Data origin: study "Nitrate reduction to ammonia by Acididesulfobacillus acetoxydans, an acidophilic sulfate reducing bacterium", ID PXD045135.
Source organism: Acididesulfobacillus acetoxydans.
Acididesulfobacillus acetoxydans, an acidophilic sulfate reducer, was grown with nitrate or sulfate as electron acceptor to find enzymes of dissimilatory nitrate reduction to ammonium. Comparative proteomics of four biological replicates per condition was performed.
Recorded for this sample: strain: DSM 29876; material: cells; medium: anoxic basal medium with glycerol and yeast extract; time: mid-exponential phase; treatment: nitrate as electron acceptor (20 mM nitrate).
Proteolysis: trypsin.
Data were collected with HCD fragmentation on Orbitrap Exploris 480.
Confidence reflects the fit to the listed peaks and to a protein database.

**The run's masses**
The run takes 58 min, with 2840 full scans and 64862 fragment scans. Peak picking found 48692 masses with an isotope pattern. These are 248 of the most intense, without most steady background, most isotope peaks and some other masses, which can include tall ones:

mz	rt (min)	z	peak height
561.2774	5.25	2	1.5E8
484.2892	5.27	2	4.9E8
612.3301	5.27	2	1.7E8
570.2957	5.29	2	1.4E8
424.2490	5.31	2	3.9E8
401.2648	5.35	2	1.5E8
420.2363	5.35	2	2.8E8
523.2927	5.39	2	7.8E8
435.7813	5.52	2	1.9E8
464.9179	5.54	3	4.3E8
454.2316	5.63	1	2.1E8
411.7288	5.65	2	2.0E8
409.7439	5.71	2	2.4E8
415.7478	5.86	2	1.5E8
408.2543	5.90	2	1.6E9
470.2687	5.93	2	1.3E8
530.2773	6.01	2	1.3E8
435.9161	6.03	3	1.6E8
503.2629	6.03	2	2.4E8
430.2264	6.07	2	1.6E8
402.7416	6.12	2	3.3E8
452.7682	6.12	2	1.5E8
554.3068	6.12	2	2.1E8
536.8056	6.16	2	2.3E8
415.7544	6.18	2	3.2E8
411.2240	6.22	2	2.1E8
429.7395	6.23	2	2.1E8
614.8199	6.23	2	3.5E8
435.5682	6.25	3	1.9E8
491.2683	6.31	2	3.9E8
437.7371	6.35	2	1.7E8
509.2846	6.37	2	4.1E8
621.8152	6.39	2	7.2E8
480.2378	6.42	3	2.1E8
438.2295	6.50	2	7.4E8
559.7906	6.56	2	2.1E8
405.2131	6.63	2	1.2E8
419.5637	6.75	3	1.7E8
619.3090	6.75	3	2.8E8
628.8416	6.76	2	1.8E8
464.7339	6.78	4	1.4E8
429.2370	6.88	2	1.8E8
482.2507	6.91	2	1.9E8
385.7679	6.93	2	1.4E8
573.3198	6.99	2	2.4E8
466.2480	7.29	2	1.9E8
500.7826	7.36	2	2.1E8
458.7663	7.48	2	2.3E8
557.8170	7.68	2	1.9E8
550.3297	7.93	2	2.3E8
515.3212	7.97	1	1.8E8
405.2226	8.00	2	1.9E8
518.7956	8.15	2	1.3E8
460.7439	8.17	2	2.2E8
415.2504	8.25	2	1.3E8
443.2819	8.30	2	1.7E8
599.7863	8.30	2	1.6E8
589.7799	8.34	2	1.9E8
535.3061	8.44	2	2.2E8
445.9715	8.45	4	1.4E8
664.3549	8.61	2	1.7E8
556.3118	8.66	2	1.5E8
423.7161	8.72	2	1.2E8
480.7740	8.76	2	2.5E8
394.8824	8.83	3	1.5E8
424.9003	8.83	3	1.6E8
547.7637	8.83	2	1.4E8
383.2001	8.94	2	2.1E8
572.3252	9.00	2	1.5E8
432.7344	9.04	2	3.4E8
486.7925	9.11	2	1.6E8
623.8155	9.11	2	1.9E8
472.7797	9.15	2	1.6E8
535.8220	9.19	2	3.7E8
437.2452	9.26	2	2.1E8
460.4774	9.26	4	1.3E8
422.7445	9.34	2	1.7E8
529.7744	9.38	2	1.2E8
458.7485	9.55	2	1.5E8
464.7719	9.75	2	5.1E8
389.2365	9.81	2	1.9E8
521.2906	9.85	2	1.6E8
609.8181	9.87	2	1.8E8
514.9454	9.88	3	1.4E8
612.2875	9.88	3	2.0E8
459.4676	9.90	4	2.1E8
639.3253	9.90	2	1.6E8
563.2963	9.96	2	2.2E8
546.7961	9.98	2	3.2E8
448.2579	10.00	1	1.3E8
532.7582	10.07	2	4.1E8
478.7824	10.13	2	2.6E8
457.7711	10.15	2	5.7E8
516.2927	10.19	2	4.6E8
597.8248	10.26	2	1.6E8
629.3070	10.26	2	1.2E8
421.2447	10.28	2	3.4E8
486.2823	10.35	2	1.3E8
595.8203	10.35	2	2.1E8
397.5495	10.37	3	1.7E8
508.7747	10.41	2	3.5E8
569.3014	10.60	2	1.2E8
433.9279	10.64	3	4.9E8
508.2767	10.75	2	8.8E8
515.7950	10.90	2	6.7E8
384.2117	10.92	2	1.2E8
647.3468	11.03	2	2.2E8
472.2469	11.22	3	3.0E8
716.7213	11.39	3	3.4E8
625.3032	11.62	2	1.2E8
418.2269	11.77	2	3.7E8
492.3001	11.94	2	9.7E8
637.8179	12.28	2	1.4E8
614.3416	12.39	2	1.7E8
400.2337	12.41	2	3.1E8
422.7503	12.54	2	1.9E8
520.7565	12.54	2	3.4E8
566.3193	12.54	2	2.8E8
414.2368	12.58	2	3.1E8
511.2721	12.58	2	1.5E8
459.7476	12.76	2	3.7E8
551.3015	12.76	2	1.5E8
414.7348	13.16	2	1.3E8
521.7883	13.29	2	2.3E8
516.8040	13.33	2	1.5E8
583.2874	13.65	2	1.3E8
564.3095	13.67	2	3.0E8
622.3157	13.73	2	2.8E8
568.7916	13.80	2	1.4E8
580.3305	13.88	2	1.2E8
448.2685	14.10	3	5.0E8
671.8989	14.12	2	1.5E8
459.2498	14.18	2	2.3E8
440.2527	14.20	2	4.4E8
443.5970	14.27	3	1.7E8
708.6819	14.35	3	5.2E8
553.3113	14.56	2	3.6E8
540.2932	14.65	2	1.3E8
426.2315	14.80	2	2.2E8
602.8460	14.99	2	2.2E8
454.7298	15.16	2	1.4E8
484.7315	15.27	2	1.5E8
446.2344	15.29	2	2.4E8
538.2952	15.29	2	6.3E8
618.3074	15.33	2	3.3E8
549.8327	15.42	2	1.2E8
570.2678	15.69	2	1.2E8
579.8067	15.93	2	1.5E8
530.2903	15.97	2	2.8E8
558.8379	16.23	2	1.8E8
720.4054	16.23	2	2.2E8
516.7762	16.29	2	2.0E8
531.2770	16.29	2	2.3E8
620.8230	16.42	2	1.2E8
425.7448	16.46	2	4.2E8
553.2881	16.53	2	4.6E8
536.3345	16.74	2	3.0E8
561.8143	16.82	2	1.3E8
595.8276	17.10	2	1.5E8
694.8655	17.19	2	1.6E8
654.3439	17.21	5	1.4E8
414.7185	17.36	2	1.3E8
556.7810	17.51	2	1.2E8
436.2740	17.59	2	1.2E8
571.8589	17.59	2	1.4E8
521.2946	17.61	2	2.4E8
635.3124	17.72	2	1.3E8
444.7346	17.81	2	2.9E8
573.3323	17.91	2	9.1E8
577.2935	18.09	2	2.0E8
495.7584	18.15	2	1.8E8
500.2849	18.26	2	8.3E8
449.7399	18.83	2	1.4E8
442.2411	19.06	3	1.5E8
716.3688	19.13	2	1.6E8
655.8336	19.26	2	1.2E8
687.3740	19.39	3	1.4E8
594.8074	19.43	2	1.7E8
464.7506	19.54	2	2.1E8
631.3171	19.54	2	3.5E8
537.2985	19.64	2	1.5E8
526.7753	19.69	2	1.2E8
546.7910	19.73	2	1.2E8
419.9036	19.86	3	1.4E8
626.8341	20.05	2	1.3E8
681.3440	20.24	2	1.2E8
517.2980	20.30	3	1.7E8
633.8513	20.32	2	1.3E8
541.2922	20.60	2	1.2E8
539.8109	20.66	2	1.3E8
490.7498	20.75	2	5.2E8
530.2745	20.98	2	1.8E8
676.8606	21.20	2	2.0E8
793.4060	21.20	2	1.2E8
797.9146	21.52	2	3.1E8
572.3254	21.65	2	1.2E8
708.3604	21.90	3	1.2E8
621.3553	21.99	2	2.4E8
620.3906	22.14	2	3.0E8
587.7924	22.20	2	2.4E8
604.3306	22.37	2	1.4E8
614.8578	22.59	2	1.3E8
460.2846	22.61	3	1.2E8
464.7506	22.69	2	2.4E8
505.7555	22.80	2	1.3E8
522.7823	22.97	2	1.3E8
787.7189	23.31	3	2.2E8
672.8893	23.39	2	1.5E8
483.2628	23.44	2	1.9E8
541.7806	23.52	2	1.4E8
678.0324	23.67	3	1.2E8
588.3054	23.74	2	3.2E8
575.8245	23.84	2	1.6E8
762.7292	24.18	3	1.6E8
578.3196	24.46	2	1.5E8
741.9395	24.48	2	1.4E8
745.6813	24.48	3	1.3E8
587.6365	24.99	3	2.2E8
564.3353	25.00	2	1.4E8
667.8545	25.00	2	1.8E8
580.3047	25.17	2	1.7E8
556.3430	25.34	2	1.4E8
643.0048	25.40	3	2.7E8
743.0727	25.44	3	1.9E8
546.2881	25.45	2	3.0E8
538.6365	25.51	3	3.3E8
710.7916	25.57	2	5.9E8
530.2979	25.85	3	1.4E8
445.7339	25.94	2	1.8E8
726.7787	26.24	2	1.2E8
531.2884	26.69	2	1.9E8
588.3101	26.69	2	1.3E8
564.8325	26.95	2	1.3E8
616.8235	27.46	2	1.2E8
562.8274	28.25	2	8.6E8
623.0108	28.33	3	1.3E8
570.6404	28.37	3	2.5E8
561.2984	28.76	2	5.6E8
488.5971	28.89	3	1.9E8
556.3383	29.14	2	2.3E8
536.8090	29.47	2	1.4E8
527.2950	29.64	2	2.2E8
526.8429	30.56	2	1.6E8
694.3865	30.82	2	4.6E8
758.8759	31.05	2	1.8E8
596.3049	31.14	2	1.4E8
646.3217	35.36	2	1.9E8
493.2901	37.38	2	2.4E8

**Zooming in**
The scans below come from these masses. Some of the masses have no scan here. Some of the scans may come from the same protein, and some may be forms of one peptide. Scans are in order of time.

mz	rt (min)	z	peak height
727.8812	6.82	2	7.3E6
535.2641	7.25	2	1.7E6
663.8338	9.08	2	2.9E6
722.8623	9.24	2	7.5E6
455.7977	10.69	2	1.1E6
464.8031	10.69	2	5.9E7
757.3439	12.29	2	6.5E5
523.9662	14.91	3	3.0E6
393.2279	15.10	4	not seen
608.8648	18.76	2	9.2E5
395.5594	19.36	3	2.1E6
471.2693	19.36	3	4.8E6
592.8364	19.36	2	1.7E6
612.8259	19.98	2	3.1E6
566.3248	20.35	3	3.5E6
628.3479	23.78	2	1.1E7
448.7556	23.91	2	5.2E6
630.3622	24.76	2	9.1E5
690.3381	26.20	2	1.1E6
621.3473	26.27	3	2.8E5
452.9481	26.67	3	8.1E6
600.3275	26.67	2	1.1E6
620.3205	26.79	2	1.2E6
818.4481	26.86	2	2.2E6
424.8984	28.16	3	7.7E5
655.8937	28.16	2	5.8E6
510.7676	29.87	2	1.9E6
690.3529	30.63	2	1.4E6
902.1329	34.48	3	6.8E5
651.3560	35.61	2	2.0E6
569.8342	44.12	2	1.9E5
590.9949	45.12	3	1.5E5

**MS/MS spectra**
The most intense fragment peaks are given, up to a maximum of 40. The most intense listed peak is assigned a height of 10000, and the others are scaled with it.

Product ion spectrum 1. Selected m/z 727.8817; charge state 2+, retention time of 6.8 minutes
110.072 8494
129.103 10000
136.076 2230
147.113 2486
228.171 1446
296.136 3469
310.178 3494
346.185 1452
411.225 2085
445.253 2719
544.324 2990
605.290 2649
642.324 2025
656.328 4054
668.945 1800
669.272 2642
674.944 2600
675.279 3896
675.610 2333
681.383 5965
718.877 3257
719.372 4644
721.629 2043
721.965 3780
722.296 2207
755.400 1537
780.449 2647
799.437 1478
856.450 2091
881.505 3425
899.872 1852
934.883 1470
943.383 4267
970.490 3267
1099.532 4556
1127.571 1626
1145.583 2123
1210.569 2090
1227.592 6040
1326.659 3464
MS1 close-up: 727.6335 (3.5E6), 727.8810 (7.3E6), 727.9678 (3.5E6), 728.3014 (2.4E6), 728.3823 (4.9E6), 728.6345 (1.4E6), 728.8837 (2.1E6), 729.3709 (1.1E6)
Call: KVQENTVSSATYK
Match confidence: confident
Other possibilities: none found
Matched peaks: 129.103 is y1-H2O; 136.076 is imm. Y; 147.113 is y1; 228.171 is b2; 310.178 is y2; 411.225 is y3; 605.290 is y11-H2O 2+; 656.328 is y6; 718.877 is precursor-H2O 2+; 719.372 is precursor-NH3 2+; 755.400 is y7; 799.437 is b7; 856.450 is y8; 970.490 is y9; 1099.532 is y10; 1127.571 is b11-H2O; 1145.583 is b11; 1210.569 is y11-NH3; 1227.592 is y11; 1326.659 is y12

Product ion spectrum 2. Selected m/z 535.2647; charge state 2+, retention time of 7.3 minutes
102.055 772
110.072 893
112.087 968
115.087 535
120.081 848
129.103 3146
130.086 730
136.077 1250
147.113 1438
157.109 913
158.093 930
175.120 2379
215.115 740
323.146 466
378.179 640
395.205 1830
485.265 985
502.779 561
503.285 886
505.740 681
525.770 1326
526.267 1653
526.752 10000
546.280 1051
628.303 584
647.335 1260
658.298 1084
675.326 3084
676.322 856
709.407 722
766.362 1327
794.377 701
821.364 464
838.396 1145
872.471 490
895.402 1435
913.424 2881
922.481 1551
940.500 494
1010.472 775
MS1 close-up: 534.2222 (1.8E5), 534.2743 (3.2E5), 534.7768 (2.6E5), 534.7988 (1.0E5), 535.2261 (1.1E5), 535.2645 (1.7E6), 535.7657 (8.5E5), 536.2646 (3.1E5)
Call: RFNQEYGR
Match confidence: confident
Other possibilities: none found
Matched peaks: 102.055 is imm. E; 112.087 is imm. R-NH3; 120.081 is imm. F; 136.077 is imm. Y; 157.109 is y1-H2O; 158.093 is y1-NH3; 175.120 is y1; 215.115 is y2-NH3; 378.179 is y3-NH3; 395.205 is y3; 526.267 is precursor-H2O 2+; 526.752 is precursor-NH3 2+; 546.280 is b4; 647.335 is a5; 658.298 is b5-NH3; 675.326 is b5; 766.362 is y6; 821.364 is b6-NH3; 838.396 is b6; 895.402 is b7; 913.424 is y7

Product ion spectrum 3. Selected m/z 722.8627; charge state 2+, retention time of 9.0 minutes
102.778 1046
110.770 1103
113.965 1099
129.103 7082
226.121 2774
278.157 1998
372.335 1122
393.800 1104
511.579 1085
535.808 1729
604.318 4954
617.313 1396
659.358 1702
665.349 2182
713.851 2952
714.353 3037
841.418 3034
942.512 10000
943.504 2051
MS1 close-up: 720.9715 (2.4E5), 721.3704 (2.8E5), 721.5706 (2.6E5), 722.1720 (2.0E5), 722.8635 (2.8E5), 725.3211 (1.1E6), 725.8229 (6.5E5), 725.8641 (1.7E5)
Call: DGSDKPLQPQTMK
Match confidence: probable
Other possibilities: none found
Matched peaks: 129.103 is y1-H2O; 226.121 is int(QP); 278.157 is y2; 535.808 is y9 2+; 604.318 is y5; 665.349 is y12 2+; 713.851 is precursor-H2O 2+; 714.353 is precursor-NH3 2+; 841.418 is b8; 942.512 is y8

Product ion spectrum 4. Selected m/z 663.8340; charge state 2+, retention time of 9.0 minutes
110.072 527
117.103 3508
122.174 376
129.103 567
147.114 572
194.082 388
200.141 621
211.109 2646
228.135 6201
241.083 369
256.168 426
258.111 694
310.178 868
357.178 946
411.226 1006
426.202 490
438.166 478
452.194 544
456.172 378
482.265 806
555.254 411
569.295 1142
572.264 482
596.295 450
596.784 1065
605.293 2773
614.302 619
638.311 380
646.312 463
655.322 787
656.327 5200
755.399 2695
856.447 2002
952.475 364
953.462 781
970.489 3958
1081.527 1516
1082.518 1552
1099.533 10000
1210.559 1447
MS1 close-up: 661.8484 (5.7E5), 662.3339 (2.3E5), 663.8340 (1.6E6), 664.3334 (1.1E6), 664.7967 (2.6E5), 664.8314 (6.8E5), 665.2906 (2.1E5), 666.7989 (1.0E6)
Relative to scan 1, the neutral mass is about 128.10 Da lighter. Recurring here: scan 1's y1, y2, y3, y6, y7, y8, y9 and y10.
Call: VQENTVSSATYK
Match confidence: confident
Other possibilities: none found
Matched peaks: 129.103 is y1-H2O; 147.114 is y1; 200.141 is a2; 211.109 is b2-NH3; 228.135 is b2; 258.111 is int(QE); 310.178 is y2; 357.178 is b3; 411.226 is y3; 482.265 is y4; 569.295 is y5; 605.293 is y11-H2O 2+; 614.302 is y11 2+; 655.322 is precursor-NH3 2+; 656.327 is y6; 755.399 is y7; 856.447 is y8; 952.475 is y9-H2O; 953.462 is y9-NH3; 970.489 is y9; 1081.527 is y10-H2O; 1099.533 is y10; 1210.559 is y11-NH3

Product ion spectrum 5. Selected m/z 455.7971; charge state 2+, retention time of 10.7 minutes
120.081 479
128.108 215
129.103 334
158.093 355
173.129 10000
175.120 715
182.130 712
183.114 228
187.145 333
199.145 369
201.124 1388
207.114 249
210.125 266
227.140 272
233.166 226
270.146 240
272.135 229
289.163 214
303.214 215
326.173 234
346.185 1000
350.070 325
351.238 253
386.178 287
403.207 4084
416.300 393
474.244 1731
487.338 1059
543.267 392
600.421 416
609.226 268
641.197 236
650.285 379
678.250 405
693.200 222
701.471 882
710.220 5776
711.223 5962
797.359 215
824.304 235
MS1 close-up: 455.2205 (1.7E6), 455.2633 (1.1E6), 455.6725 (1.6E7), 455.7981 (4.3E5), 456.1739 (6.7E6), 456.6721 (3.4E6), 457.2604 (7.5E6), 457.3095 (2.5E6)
Call: no reliable match

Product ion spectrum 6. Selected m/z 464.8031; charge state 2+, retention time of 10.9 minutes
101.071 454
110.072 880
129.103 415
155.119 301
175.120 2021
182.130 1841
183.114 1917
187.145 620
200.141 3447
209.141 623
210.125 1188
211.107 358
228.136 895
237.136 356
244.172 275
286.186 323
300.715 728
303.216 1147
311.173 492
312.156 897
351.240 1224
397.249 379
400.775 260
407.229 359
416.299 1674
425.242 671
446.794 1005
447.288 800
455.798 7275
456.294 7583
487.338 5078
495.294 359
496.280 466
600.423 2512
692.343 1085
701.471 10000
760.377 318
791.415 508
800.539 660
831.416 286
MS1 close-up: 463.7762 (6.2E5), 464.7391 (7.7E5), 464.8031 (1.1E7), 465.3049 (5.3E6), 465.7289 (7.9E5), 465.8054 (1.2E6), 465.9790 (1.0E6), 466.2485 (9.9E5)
Call: QVTLAIKR
Match confidence: confident
Other possibilities: none found
Matched peaks: 101.071 is a1; 175.120 is y1; 200.141 is a2; 210.125 is b2-H2O; 211.107 is b2-NH3; 228.136 is b2; 244.172 is y4 2+; 286.186 is y2-NH3; 300.715 is y5 2+; 303.216 is y2; 311.173 is b3-H2O; 312.156 is b3-NH3; 351.240 is y6 2+; 400.775 is y7 2+; 416.299 is y3; 425.242 is b4-NH3; 455.798 is precursor-H2O 2+; 456.294 is precursor-NH3 2+; 487.338 is y4; 495.294 is b5-H2O; 496.280 is b5-NH3; 600.423 is y5; 701.471 is y6; 800.539 is y7

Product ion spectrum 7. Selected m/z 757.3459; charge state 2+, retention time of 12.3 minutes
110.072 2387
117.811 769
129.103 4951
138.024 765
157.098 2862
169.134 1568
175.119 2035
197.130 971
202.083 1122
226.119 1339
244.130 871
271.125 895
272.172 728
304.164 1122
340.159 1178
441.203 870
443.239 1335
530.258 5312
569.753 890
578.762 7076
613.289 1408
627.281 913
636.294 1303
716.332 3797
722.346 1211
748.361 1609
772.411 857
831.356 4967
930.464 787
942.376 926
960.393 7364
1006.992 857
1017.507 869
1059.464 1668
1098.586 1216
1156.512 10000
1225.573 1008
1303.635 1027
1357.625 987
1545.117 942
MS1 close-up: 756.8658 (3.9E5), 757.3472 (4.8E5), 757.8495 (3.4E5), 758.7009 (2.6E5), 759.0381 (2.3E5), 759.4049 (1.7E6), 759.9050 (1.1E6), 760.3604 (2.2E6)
Call: GVSNPVEDGEPEER
Match confidence: confident
Other possibilities: none found
Matched peaks: 129.103 is a2; 157.098 is b2; 169.134 is int(PV-CO); 175.119 is y1; 197.130 is int(PV); 202.083 is int(SN); 226.119 is b3-H2O; 244.130 is b3; 304.164 is y2; 340.159 is b4-H2O; 441.203 is int(PVED); 530.258 is y4; 569.753 is y10-H2O 2+; 578.762 is y10 2+; 716.332 is y6; 831.356 is y7; 942.376 is y8-H2O; 960.393 is y8; 1059.464 is y9; 1156.512 is y10

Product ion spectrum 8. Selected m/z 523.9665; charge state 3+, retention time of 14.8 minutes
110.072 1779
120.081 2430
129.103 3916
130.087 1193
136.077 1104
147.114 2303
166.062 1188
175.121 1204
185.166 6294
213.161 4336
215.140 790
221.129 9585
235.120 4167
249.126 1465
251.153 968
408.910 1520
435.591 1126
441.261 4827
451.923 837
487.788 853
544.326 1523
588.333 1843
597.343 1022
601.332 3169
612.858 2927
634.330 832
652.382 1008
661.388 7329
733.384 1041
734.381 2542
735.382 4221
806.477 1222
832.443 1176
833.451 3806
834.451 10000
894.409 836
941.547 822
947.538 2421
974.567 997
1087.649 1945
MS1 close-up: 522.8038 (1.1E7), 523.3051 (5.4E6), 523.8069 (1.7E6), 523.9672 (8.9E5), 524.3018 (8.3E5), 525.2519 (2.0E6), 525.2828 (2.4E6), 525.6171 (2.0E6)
Call: TFPHLVTDRDLKK
Match confidence: probable
Other possibilities: none found
Matched peaks: 110.072 is imm. H; 120.081 is imm. F; 129.103 is y1-H2O; 130.087 is y1-NH3; 147.114 is y1; 221.129 is a2; 249.126 is b2; 408.910 is y10 3+; 441.261 is y11 3+; 487.788 is y8 2+; 544.326 is y9 2+; 612.858 is y10 2+; 652.382 is y11-H2O 2+; 661.388 is y11 2+; 974.567 is y8; 1087.649 is y9

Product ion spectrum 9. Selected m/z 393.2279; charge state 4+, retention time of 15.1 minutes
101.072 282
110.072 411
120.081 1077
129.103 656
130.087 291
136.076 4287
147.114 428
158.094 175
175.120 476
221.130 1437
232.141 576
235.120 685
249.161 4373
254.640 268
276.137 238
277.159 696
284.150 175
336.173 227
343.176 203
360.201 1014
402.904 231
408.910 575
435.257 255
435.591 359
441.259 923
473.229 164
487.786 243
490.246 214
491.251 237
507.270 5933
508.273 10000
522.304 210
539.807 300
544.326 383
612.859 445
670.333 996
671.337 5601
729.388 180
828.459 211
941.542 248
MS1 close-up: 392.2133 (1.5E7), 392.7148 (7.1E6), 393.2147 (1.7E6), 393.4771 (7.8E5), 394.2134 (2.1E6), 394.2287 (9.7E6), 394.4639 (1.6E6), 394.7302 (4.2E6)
Same neutral mass as scan 8, at another charge and at about the same time. The peaks in common include that scan's y1, y8 2+, y9 2+, y10 2+, y10 3+ and y11 3+.
Call: TFPHLVTDRDLKK
Match confidence: probable
Other possibilities: none found
Matched peaks: 110.072 is imm. H; 120.081 is imm. F; 129.103 is y1-H2O; 130.087 is y1-NH3; 147.114 is y1; 221.130 is a2; 408.910 is y10 3+; 441.259 is y11 3+; 487.786 is y8 2+; 544.326 is y9 2+; 612.859 is y10 2+

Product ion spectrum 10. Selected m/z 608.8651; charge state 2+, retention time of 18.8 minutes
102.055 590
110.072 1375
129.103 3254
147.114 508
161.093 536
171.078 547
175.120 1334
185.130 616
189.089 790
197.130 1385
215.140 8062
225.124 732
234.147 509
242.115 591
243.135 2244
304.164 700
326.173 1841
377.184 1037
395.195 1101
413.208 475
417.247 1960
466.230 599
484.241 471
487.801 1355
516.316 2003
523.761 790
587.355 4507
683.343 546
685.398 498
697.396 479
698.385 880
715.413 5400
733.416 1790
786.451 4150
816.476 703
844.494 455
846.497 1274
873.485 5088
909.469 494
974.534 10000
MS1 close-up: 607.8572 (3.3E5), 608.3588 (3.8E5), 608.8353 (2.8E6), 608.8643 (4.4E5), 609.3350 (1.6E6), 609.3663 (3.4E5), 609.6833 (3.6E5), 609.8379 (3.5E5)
Call: LEKISDIALSK
Match confidence: confident
Other possibilities: none found
Matched peaks: 102.055 is imm. E; 129.103 is y1-H2O; 147.114 is y1; 215.140 is a2; 225.124 is b2-H2O; 234.147 is y2; 243.135 is b2; 487.801 is y9 2+; 715.413 is y7-H2O; 733.416 is y7; 846.497 is y8

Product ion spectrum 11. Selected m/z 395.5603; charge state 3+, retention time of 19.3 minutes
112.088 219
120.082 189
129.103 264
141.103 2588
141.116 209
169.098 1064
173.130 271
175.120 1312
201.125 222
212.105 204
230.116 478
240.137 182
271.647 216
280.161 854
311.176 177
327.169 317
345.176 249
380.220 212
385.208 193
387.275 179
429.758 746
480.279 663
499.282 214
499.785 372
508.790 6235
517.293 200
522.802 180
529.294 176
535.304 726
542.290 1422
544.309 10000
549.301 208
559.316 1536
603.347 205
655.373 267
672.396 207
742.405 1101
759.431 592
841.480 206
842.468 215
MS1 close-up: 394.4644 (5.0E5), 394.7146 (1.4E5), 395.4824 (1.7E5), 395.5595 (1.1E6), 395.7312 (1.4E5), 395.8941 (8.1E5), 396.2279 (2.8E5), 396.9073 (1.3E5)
Call: PAGTVSIPMRR
Match confidence: confident
Other possibilities: none found
Matched peaks: 112.088 is imm. R-NH3; 141.103 is a2; 169.098 is b2; 173.130 is int(TV-CO); 175.120 is y1; 201.125 is int(TV); 212.105 is int(AGT-H2O); 230.116 is int(AGT); 271.647 is y4-NH3 2+; 280.161 is y4 2+; 327.169 is b4; 345.176 is int(GTVS); 380.220 is y6 2+; 429.758 is y7 2+; 480.279 is y8 2+; 499.785 is y9-H2O 2+; 508.790 is y9 2+; 535.304 is y10-H2O 2+; 542.290 is y4-NH3; 544.309 is y10 2+; 559.316 is y4; 655.373 is y5-NH3; 672.396 is y5; 742.405 is y6-NH3; 759.431 is y6; 841.480 is y7-NH3

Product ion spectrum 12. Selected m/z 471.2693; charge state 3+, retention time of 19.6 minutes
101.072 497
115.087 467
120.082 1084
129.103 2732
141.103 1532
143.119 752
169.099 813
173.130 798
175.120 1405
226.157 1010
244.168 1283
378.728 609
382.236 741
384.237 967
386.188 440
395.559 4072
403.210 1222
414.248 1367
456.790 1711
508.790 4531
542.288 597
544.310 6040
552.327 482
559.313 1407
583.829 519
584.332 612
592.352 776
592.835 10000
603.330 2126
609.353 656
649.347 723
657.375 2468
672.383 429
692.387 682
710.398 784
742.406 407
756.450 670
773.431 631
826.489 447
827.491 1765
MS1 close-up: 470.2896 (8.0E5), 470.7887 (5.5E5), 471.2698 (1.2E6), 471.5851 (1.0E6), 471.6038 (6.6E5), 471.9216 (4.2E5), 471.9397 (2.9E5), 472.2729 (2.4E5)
Relative to scan 11, this peptide measures about 227.13 Da heavier. The two peak together, so the shorter may have broken off the longer in the ion source. Shared peaks include scan 11's y1, y4, y9 2+ and y10 2+.
Call: GGIPAGTVSIPMRR
Match confidence: probable
Other possibilities: none found
Matched peaks: 141.103 is int(PA-CO); 169.099 is int(PA); 175.120 is y1; 395.559 is y11 3+; 508.790 is y9 2+; 542.288 is y4-NH3; 544.310 is y10 2+; 559.313 is y4; 583.829 is y11-H2O 2+; 584.332 is y11-H2O 2+ isotope; 592.835 is y11 2+; 742.406 is y6-NH3

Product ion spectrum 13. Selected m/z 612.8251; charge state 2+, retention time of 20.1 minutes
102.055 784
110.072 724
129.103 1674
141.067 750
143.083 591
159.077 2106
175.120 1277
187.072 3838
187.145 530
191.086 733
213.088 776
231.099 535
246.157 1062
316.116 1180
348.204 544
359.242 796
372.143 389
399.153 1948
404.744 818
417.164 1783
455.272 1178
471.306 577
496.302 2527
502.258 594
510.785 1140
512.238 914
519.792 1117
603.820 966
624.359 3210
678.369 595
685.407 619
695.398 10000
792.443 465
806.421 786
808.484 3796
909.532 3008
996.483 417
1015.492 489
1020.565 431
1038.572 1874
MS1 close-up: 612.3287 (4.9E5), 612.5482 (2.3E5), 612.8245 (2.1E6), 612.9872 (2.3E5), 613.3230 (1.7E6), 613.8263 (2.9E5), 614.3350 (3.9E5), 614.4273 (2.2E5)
Call: GEETIAQHLAR
Match confidence: confident
Other possibilities: none found
Matched peaks: 102.055 is imm. E; 110.072 is imm. H; 159.077 is a2; 175.120 is y1; 187.072 is b2; 213.088 is int(ET-H2O); 231.099 is int(ET); 246.157 is y2; 316.116 is b3; 348.204 is y6 2+; 359.242 is y3; 399.153 is b4-H2O; 404.744 is y7 2+; 417.164 is b4; 455.272 is y8 2+; 496.302 is y4; 510.785 is y9-H2O 2+; 512.238 is b5-H2O; 519.792 is y9 2+; 603.820 is precursor-H2O 2+; 624.359 is y5; 678.369 is y6-NH3; 695.398 is y6; 808.484 is y7; 909.532 is y8; 1020.565 is y9-H2O; 1038.572 is y9

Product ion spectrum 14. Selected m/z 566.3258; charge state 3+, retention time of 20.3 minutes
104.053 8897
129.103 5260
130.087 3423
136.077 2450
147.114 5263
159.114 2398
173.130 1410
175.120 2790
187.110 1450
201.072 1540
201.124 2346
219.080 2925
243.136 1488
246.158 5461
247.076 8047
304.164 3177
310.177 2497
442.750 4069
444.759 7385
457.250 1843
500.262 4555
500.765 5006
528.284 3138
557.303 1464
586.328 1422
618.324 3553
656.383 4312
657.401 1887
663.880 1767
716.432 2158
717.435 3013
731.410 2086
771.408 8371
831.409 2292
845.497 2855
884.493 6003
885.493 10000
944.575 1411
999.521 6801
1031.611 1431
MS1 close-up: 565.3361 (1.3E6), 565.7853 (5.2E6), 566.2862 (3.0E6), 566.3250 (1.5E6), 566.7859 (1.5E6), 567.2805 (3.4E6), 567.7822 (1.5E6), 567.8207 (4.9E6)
Call: LSGINATQVVKPDLGGK
Match confidence: probable
Other possibilities: none found
Matched peaks: 129.103 is y1-H2O; 130.087 is y1-NH3; 147.114 is y1; 173.130 is a2; 187.110 is y2-NH3; 201.124 is b2; 586.328 is y6; 663.880 is y13 2+; 884.493 is b9
Likely also present: MDIDKAFYK (2+), giving 247.076 is b2; 310.177 is y2; 457.250 is y3; 528.284 is y4; 656.383 is y5; 771.408 is y6; 999.521 is y8

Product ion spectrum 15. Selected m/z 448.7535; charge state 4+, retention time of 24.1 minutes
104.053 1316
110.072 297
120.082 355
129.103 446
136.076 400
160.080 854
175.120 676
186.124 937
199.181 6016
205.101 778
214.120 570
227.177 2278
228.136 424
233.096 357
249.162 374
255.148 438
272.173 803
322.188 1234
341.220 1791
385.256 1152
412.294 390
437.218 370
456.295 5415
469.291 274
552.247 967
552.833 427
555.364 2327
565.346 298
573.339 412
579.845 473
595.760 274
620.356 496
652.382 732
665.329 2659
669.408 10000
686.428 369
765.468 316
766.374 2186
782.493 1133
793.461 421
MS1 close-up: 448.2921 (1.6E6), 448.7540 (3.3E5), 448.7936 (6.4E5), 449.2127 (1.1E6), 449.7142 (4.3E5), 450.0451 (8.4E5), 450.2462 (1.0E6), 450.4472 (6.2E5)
Call: RQSASSAPAHLLAVIDR
Match confidence: probable
Other possibilities: none found
Matched peaks: 110.072 is imm. H; 175.120 is y1; 552.833 is y10 2+; 573.339 is y5; 579.845 is y11-NH3 2+; 686.428 is y6
Likely also present: LLNVALPR (2+), giving 227.177 is b2; 272.173 is y2; 341.220 is b3; 385.256 is y3; 456.295 is y4; 555.364 is y5; 669.408 is y6; 782.493 is y7

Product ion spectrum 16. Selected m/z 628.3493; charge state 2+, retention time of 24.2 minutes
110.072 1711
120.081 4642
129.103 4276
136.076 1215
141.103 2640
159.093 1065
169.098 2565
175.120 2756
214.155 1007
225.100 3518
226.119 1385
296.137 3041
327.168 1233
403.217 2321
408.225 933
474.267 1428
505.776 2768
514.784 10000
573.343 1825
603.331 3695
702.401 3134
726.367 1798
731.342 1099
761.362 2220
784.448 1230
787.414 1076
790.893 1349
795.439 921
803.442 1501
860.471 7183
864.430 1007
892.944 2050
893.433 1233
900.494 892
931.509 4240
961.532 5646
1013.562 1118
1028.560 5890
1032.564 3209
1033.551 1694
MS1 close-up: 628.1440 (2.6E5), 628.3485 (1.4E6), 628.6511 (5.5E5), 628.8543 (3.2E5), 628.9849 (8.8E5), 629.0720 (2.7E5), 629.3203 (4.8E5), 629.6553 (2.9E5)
Against scan 12, the neutral mass is about 156.10 Da lighter. The peaks in common include scan 12's y1. Shifted by that mass, divided by the ion's charge: scan 12's y4 to 403.217 (y3 here), y11 2+ to 514.784 (y10 2+ here).
Call: GGIPAGTVSIPMR
Match confidence: confident
Other possibilities: none found
Matched peaks: 141.103 is int(PA-CO); 169.098 is int(PA); 175.120 is y1; 226.119 is int(PAG); 327.168 is int(PAGT); 403.217 is y3; 505.776 is y10-H2O 2+; 514.784 is y10 2+; 603.331 is y5; 702.401 is y6; 803.442 is y7; 860.471 is y8; 931.509 is y9; 1028.560 is y10

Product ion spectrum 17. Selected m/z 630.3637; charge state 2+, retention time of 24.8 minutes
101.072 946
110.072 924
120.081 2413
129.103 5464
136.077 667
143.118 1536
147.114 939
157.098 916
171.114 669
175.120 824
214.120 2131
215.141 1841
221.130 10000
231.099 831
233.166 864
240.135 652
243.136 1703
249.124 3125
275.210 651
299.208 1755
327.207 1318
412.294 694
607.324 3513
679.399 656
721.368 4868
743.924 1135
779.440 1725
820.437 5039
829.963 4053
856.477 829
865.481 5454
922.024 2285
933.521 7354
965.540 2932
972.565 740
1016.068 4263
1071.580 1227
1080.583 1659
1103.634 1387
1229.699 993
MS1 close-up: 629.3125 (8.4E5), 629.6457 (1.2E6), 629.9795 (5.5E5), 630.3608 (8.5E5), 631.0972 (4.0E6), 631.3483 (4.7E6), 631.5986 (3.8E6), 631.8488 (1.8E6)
Call: GVGILVNPAYTR
Match confidence: confident
Other possibilities: none found
Matched peaks: 129.103 is a2; 136.077 is imm. Y; 157.098 is b2; 175.120 is y1; 214.120 is b3; 299.208 is a4; 327.207 is b4; 607.324 is y5; 721.368 is y6; 820.437 is y7; 933.521 is y8; 1103.634 is y10

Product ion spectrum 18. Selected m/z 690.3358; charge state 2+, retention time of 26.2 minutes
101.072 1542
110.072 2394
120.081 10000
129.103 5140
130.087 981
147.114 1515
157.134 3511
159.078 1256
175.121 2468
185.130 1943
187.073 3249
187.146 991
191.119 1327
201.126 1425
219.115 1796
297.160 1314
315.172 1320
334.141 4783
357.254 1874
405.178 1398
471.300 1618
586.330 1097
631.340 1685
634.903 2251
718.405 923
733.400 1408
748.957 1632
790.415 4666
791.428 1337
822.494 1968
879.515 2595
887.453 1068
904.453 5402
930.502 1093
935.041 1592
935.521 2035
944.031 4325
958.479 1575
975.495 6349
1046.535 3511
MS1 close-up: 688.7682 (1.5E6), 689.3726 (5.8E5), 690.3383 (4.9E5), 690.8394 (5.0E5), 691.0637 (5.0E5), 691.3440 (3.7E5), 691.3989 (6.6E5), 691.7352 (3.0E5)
Call: GEFAANGFDNPLK
Match confidence: confident
Other possibilities: none found
Matched peaks: 120.081 is imm. F; 129.103 is y1-H2O; 130.087 is y1-NH3; 147.114 is y1; 159.078 is a2; 187.073 is b2; 191.119 is int(FA-CO); 219.115 is int(FA); 334.141 is b3; 357.254 is y3; 405.178 is b4; 471.300 is y4; 586.330 is y5; 733.400 is y6; 790.415 is y7; 904.453 is y8; 958.479 is y9-NH3; 975.495 is y9; 1046.535 is y10

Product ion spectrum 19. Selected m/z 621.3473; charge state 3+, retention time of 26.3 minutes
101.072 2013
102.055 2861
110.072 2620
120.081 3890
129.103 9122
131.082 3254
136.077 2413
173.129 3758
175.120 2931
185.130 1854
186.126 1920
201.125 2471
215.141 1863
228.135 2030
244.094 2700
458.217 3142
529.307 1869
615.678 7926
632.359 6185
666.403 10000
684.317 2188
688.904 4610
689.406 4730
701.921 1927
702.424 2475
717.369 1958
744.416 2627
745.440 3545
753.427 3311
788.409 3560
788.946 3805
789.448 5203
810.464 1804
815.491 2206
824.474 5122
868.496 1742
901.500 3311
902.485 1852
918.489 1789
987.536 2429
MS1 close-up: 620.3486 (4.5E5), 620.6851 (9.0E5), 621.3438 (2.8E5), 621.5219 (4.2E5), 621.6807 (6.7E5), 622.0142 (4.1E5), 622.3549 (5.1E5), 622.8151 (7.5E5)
Call: ENLELGGFTLKDEKLR
Match confidence: probable
Other possibilities: none found
Matched peaks: 102.055 is a1; 120.081 is imm. F; 175.120 is y1; 228.135 is int(LGG); 244.094 is b2; 632.359 is y11 2+; 688.904 is y12 2+; 689.406 is y12 2+ isotope; 744.416 is y13-H2O 2+; 753.427 is y13 2+

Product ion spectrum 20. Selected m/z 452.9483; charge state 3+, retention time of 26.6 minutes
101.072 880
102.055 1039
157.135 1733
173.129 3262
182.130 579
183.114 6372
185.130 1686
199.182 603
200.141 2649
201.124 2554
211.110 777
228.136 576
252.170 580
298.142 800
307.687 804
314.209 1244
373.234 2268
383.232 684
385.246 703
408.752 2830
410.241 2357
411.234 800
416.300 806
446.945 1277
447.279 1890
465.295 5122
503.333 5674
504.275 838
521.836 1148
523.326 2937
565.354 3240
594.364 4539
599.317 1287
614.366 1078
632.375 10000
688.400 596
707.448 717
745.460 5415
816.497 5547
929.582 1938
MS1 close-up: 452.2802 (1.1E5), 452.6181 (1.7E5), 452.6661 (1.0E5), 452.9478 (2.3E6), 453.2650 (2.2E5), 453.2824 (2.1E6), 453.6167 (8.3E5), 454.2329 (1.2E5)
Call: QVSLLALESIRK
Match confidence: confident
Other possibilities: none found
Matched peaks: 101.072 is a1; 102.055 is imm. E; 157.135 is int(LA-CO); 173.129 is int(SL-CO); 183.114 is int(SL-H2O); 185.130 is int(LA); 200.141 is a2; 201.124 is int(SL); 211.110 is b2-NH3; 228.136 is b2; 252.170 is y4 2+; 298.142 is b3-NH3; 307.687 is y5-H2O 2+; 314.209 is int(SLL); 373.234 is y6 2+; 385.246 is int(SLLA); 408.752 is y7 2+; 410.241 is b4-H2O; 416.300 is y3; 446.945 is precursor-H2O 3+; 447.279 is precursor-H2O 3+ isotope; 465.295 is y8 2+; 503.333 is y4; 521.836 is y9 2+; 523.326 is b5-H2O; 565.354 is y10 2+; 594.364 is b6-H2O; 614.366 is y5-H2O; 632.375 is y5; 707.448 is b7-H2O; 745.460 is y6; 816.497 is y7; 929.582 is y8

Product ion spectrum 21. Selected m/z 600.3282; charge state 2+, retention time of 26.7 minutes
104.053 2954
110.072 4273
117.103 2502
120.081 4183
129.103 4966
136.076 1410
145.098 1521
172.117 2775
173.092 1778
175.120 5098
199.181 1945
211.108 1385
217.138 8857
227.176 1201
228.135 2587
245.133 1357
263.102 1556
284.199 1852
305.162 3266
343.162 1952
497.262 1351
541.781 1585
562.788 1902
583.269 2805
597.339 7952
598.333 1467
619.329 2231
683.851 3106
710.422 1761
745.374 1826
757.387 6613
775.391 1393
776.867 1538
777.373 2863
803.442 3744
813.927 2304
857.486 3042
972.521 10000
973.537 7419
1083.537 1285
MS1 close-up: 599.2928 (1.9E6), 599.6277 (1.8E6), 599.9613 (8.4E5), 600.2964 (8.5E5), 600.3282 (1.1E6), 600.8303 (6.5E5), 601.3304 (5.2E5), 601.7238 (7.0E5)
Call: VQDFLPRPEV
Match confidence: confident
Other possibilities: none found
Matched peaks: 120.081 is imm. F; 211.108 is b2-NH3; 228.135 is b2; 343.162 is b3; 541.781 is b9 2+; 597.339 is y5; 710.422 is y6; 857.486 is y7; 972.521 is y8; 1083.537 is y9-NH3

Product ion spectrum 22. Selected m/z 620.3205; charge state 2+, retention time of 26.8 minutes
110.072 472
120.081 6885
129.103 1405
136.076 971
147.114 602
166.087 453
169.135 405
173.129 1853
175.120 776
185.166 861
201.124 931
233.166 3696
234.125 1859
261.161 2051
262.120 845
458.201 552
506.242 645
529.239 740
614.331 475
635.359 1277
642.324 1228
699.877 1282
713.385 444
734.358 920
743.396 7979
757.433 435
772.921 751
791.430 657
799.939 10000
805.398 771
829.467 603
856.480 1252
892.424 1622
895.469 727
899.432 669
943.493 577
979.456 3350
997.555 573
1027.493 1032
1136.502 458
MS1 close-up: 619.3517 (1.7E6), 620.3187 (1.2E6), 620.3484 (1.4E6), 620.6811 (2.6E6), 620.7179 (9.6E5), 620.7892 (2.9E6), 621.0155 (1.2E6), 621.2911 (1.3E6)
Call: LVQGERDLYF
Match confidence: probable
Other possibilities: none found
Matched peaks: 120.081 is imm. F; 136.076 is imm. Y; 166.087 is y1; 185.166 is a2; 899.432 is y7; 1027.493 is y8

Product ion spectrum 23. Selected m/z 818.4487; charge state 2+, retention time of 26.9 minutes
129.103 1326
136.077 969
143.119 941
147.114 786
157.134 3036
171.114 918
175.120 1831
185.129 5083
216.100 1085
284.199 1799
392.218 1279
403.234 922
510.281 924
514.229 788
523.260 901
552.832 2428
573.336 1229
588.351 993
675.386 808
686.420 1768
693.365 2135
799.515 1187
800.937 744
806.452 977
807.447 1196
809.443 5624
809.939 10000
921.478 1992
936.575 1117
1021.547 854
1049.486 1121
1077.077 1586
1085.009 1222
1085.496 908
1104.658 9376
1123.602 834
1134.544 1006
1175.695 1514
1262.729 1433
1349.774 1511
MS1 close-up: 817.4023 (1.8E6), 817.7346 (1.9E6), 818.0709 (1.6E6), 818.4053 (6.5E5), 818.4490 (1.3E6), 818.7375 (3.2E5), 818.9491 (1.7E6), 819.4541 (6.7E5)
Relative to scan 15, the neutral mass is about 156.10 Da lighter. Recurring here: that scan's y1, y5, y6 and y10 2+.
Call: QSASSAPAHLLAVIDR
Match confidence: confident
Other possibilities: none found
Matched peaks: 143.119 is int(AV-CO); 157.134 is int(LA-CO); 171.114 is int(AV); 175.120 is y1; 185.129 is int(LA); 216.100 is b2; 284.199 is int(LAV); 403.234 is y3; 514.229 is b6-H2O; 552.832 is y10 2+; 573.336 is y5; 588.351 is y11 2+; 675.386 is y13 2+; 686.420 is y6; 799.515 is y7; 809.443 is precursor-H2O 2+; 809.939 is precursor-NH3 2+; 936.575 is y8; 1104.658 is y10; 1175.695 is y11; 1262.729 is y12; 1349.774 is y13

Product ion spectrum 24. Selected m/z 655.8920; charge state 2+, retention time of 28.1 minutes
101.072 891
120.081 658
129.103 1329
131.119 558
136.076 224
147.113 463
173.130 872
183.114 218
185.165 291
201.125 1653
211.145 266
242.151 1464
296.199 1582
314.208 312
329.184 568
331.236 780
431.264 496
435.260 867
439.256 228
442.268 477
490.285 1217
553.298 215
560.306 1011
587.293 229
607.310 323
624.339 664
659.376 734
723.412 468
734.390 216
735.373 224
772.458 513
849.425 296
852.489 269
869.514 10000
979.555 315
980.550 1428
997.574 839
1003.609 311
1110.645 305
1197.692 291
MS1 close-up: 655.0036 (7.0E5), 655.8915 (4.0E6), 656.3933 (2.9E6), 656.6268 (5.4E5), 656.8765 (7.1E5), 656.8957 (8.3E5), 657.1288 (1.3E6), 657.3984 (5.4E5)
Call: LSIQPLVENAVK
Match confidence: confident
Other possibilities: none found
Matched peaks: 101.072 is imm. Q; 129.103 is y1-H2O; 147.113 is y1; 173.130 is a2; 183.114 is b2-H2O; 201.125 is b2; 211.145 is int(PL); 242.151 is int(IQ); 296.199 is b3-H2O; 314.208 is b3; 329.184 is int(SIQ); 431.264 is y4; 435.260 is y8 2+; 439.256 is int(PLVE); 442.268 is b4; 490.285 is y9-H2O 2+; 553.298 is int(PLVEN); 560.306 is y5; 624.339 is int(PLVENA); 659.376 is y6; 772.458 is y7; 852.489 is y8-NH3; 869.514 is y8; 979.555 is y9-H2O; 980.550 is y9-NH3; 997.574 is y9; 1110.645 is y10; 1197.692 is y11

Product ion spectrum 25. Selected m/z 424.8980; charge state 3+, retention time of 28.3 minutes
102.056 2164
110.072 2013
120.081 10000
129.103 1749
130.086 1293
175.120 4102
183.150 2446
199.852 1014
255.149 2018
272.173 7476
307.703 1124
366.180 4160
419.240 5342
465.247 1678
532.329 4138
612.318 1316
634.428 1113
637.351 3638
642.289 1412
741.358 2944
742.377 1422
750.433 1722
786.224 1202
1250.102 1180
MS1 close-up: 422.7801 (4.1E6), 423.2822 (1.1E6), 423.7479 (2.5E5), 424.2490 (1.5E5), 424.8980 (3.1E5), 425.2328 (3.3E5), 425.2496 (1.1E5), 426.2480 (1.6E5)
Call: VEHVFELFPR
Match confidence: confident
Other possibilities: none found
Matched peaks: 102.056 is imm. E; 110.072 is imm. H; 120.081 is imm. F; 175.120 is y1; 255.149 is y2-NH3; 272.173 is y2; 366.180 is b3; 419.240 is y3; 465.247 is b4; 532.329 is y4; 612.318 is b5; 741.358 is b6

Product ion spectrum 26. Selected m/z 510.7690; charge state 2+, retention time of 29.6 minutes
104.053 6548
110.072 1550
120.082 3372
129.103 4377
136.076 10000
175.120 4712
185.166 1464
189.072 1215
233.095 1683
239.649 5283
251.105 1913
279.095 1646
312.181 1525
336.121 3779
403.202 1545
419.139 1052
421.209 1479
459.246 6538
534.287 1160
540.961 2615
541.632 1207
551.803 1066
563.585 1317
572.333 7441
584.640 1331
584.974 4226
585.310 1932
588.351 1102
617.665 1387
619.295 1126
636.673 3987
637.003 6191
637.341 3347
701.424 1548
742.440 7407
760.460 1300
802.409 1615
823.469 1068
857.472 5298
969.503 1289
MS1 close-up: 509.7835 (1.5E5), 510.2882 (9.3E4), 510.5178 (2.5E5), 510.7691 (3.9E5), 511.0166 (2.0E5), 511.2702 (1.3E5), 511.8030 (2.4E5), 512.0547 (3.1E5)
Call: YDGLIFHR
Match confidence: confident
Other possibilities: none found
Matched peaks: 110.072 is imm. H; 120.082 is imm. F; 136.076 is imm. Y; 175.120 is y1; 251.105 is a2; 279.095 is b2; 312.181 is y2; 336.121 is b3; 459.246 is y3; 572.333 is y4; 742.440 is y6; 857.472 is y7

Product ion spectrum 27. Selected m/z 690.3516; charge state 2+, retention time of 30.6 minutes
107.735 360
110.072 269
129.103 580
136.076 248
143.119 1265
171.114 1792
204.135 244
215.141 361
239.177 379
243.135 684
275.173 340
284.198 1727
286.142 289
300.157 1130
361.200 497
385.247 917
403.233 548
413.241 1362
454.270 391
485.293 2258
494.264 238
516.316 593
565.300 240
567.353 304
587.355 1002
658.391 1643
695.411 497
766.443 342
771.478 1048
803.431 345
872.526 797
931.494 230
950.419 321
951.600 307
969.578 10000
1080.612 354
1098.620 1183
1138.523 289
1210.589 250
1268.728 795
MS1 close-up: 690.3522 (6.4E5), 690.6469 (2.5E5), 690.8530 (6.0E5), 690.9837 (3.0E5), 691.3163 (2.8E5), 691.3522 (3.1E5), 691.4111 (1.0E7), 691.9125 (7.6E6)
Call: GIDYQWEVLEK
Match confidence: probable
Other possibilities: none found
Matched peaks: 129.103 is y1-H2O; 136.076 is imm. Y; 143.119 is a2; 171.114 is b2; 286.142 is b3; 803.431 is y6; 931.494 is y7

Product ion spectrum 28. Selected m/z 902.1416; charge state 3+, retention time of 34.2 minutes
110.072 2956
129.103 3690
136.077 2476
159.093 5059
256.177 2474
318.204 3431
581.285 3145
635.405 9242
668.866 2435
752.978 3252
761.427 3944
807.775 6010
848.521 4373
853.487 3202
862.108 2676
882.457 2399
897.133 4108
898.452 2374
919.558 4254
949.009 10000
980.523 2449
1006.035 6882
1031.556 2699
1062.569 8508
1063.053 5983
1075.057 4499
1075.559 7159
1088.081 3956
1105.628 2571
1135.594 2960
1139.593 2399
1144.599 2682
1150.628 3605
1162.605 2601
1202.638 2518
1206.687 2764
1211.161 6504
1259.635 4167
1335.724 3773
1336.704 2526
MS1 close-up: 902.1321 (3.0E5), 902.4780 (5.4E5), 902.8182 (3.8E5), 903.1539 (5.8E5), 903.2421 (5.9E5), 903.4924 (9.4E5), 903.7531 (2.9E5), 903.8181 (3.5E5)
Call: unidentified

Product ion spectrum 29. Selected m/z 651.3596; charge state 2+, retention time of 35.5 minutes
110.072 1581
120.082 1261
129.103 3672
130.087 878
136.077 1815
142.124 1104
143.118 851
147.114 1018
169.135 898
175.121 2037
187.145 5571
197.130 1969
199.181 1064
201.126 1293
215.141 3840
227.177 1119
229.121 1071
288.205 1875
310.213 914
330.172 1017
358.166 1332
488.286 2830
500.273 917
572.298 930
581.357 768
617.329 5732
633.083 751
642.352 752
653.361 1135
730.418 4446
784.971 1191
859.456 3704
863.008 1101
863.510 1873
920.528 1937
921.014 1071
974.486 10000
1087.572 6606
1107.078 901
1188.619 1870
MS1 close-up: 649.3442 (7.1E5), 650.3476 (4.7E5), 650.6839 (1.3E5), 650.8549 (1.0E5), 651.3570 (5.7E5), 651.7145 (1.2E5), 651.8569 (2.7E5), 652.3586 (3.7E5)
Call: LTLDEIEAEIR
Match confidence: probable
Other possibilities: none found
Matched peaks: 175.121 is y1; 187.145 is a2; 197.130 is b2-H2O; 201.126 is int(LD-CO); 215.141 is b2; 229.121 is int(LD); 288.205 is y2; 310.213 is b3-H2O; 358.166 is int(LDE); 488.286 is y4; 572.298 is b5; 617.329 is y5; 642.352 is precursor-H2O 2+; 730.418 is y6; 859.456 is y7; 974.486 is y8; 1087.572 is y9; 1188.619 is y10

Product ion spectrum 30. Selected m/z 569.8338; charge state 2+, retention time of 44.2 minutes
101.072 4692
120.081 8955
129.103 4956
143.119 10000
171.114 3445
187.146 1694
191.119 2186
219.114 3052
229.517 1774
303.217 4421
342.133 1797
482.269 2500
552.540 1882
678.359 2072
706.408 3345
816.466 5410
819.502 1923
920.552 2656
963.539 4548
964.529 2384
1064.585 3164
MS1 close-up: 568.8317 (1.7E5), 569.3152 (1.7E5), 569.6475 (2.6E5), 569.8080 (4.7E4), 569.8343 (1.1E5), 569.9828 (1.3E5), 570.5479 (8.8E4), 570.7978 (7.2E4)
Call: FATLADILFK
Match confidence: probable
Other possibilities: none found
Matched peaks: 120.081 is imm. F; 129.103 is y1-H2O; 191.119 is a2; 219.114 is b2; 706.408 is y6; 819.502 is y7; 920.552 is y8

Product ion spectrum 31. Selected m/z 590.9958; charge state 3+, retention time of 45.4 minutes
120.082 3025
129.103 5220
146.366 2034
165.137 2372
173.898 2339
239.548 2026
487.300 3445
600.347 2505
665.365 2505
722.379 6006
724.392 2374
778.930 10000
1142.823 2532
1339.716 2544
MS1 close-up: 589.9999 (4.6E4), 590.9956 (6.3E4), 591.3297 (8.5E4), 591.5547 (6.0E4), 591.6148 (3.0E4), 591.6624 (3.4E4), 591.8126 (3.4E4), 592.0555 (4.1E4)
Call: LTLDEIEAEIRALER
Match confidence: possible
Other possibilities: none found
Matched peaks: 600.347 is y10 2+; 722.379 is y12 2+; 778.930 is y13 2+

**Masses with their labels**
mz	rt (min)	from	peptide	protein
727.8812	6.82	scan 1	KVQENTVSSATYK	Conserved protein (A0A8S0W217)
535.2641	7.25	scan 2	RFNQEYGR	RNA polymerase sigma factor 54 interaction domain protein (A0A8S0WPQ9)
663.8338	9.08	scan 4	VQENTVSSATYK	Conserved protein (A0A8S0W217)
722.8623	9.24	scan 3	DGSDKPLQPQTMK	Peptidyl-prolyl cis-trans isomerase (A0A8S0X3Q0)
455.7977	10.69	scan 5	not assigned	-
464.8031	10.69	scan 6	QVTLAIKR	rpsR
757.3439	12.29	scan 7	GVSNPVEDGEPEER	RNA polymerase sigma factor 54 interaction domain protein (A0A8S0WPQ9)
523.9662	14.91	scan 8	TFPHLVTDRDLKK	2-iminoacetate synthase (A0A8S0WLT5)
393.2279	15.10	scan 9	TFPHLVTDRDLKK	2-iminoacetate synthase (A0A8S0WLT5)
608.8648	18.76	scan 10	LEKISDIALSK	Peptidase M42, domain 2 (A0A8S0VXG9)
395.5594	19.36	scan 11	PAGTVSIPMRR	Peptidase M42, domain 2 (A0A8S0VXG9)
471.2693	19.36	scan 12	GGIPAGTVSIPMRR	Peptidase M42, domain 2 (A0A8S0VXG9)
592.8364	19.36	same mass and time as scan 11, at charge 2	PAGTVSIPMRR	Peptidase M42, domain 2 (A0A8S0VXG9)
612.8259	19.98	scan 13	GEETIAQHLAR	2-iminoacetate synthase (A0A8S0WLT5)
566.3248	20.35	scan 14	LSGINATQVVKPDLGGK	Conserved protein (A0A8S0W217)
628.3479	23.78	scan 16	GGIPAGTVSIPMR	Peptidase M42, domain 2 (A0A8S0VXG9)
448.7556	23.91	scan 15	RQSASSAPAHLLAVIDR	2-iminoacetate synthase (A0A8S0WLT5)
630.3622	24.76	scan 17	GVGILVNPAYTR	RNA polymerase sigma factor 54 interaction domain protein (A0A8S0WPQ9)
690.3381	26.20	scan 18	GEFAANGFDNPLK	Peptidyl-prolyl cis-trans isomerase (A0A8S0X3Q0)
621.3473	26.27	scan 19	ENLELGGFTLKDEKLR	ABC transporter (A0A8S0VWK1)
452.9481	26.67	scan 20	QVSLLALESIRK	Mosc domain protein (A0A8S0VWD2)
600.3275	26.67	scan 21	VQDFLPRPEV	histidine kinase (A0A8S0VWB6)
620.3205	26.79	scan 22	LVQGERDLYF	2-iminoacetate synthase (A0A8S0WLT5)
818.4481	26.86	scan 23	QSASSAPAHLLAVIDR	2-iminoacetate synthase (A0A8S0WLT5)
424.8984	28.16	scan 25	VEHVFELFPR	ABC transporter (A0A8S0VWK1)
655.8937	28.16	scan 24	LSIQPLVENAVK	histidine kinase (A0A8S0VWB6)
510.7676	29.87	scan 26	YDGLIFHR	Peptidyl-prolyl cis-trans isomerase (A0A8S0X3Q0)
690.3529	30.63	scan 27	GIDYQWEVLEK	Peptidase M42, domain 2 (A0A8S0VXG9)
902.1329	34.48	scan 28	not assigned	-
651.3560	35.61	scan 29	LTLDEIEAEIR	2-iminoacetate synthase (A0A8S0WLT5)
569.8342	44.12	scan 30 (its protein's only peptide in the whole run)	FATLADILFK	Cell wall binding repeat 2 (A0A8S0WKT5) (rests on one peptide)
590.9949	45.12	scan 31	LTLDEIEAEIRALER (uncertain)	2-iminoacetate synthase (A0A8S0WLT5), if the peptide is right

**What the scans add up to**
- Scans 1, 4 and 14: 3 peptides of Conserved protein (DEACI_0900, A0A8S0W217). These scans cover residues 256-285 of its 412 residues.
- Scans 2, 7 and 17: 3 peptides of RNA polymerase sigma factor 54 interaction domain protein (DEACI_2528, A0A8S0WPQ9). These scans cover residues 143-154, 445-452 and 516-529 of its 578 residues.
- Scans 3, 18 and 26: 3 peptides of Peptidyl-prolyl cis-trans isomerase (DEACI_0512, A0A8S0X3Q0). These scans cover residues 91-98, 124-136 and 193-205 of its 223 residues.
- Scans 8, 9, 13, 15, 22, 23 and 29: 6 peptides of 2-iminoacetate synthase (DEACI_0836, A0A8S0WLT5). These scans cover residues 65-81, 156-166, 328-340, 477-487 and 504-513 of its 513 residues. Scan 31 may belong here too.
- Scans 10, 11, 12, 16 and 27: 5 peptides of Peptidase M42, domain 2 (DEACI_2553, A0A8S0VXG9). These scans cover residues 125-135, 277-287 and 300-313 of its 343 residues.
- Scans 19 and 25: 2 peptides of ABC transporter (DEACI_1616, A0A8S0VWK1). These scans cover residues 99-114 and 118-127 of its 238 residues.
- Scans 21 and 24: 2 peptides of histidine kinase (DEACI_1336, A0A8S0VWB6). These scans cover residues 313-324 and 422-431 of its 431 residues.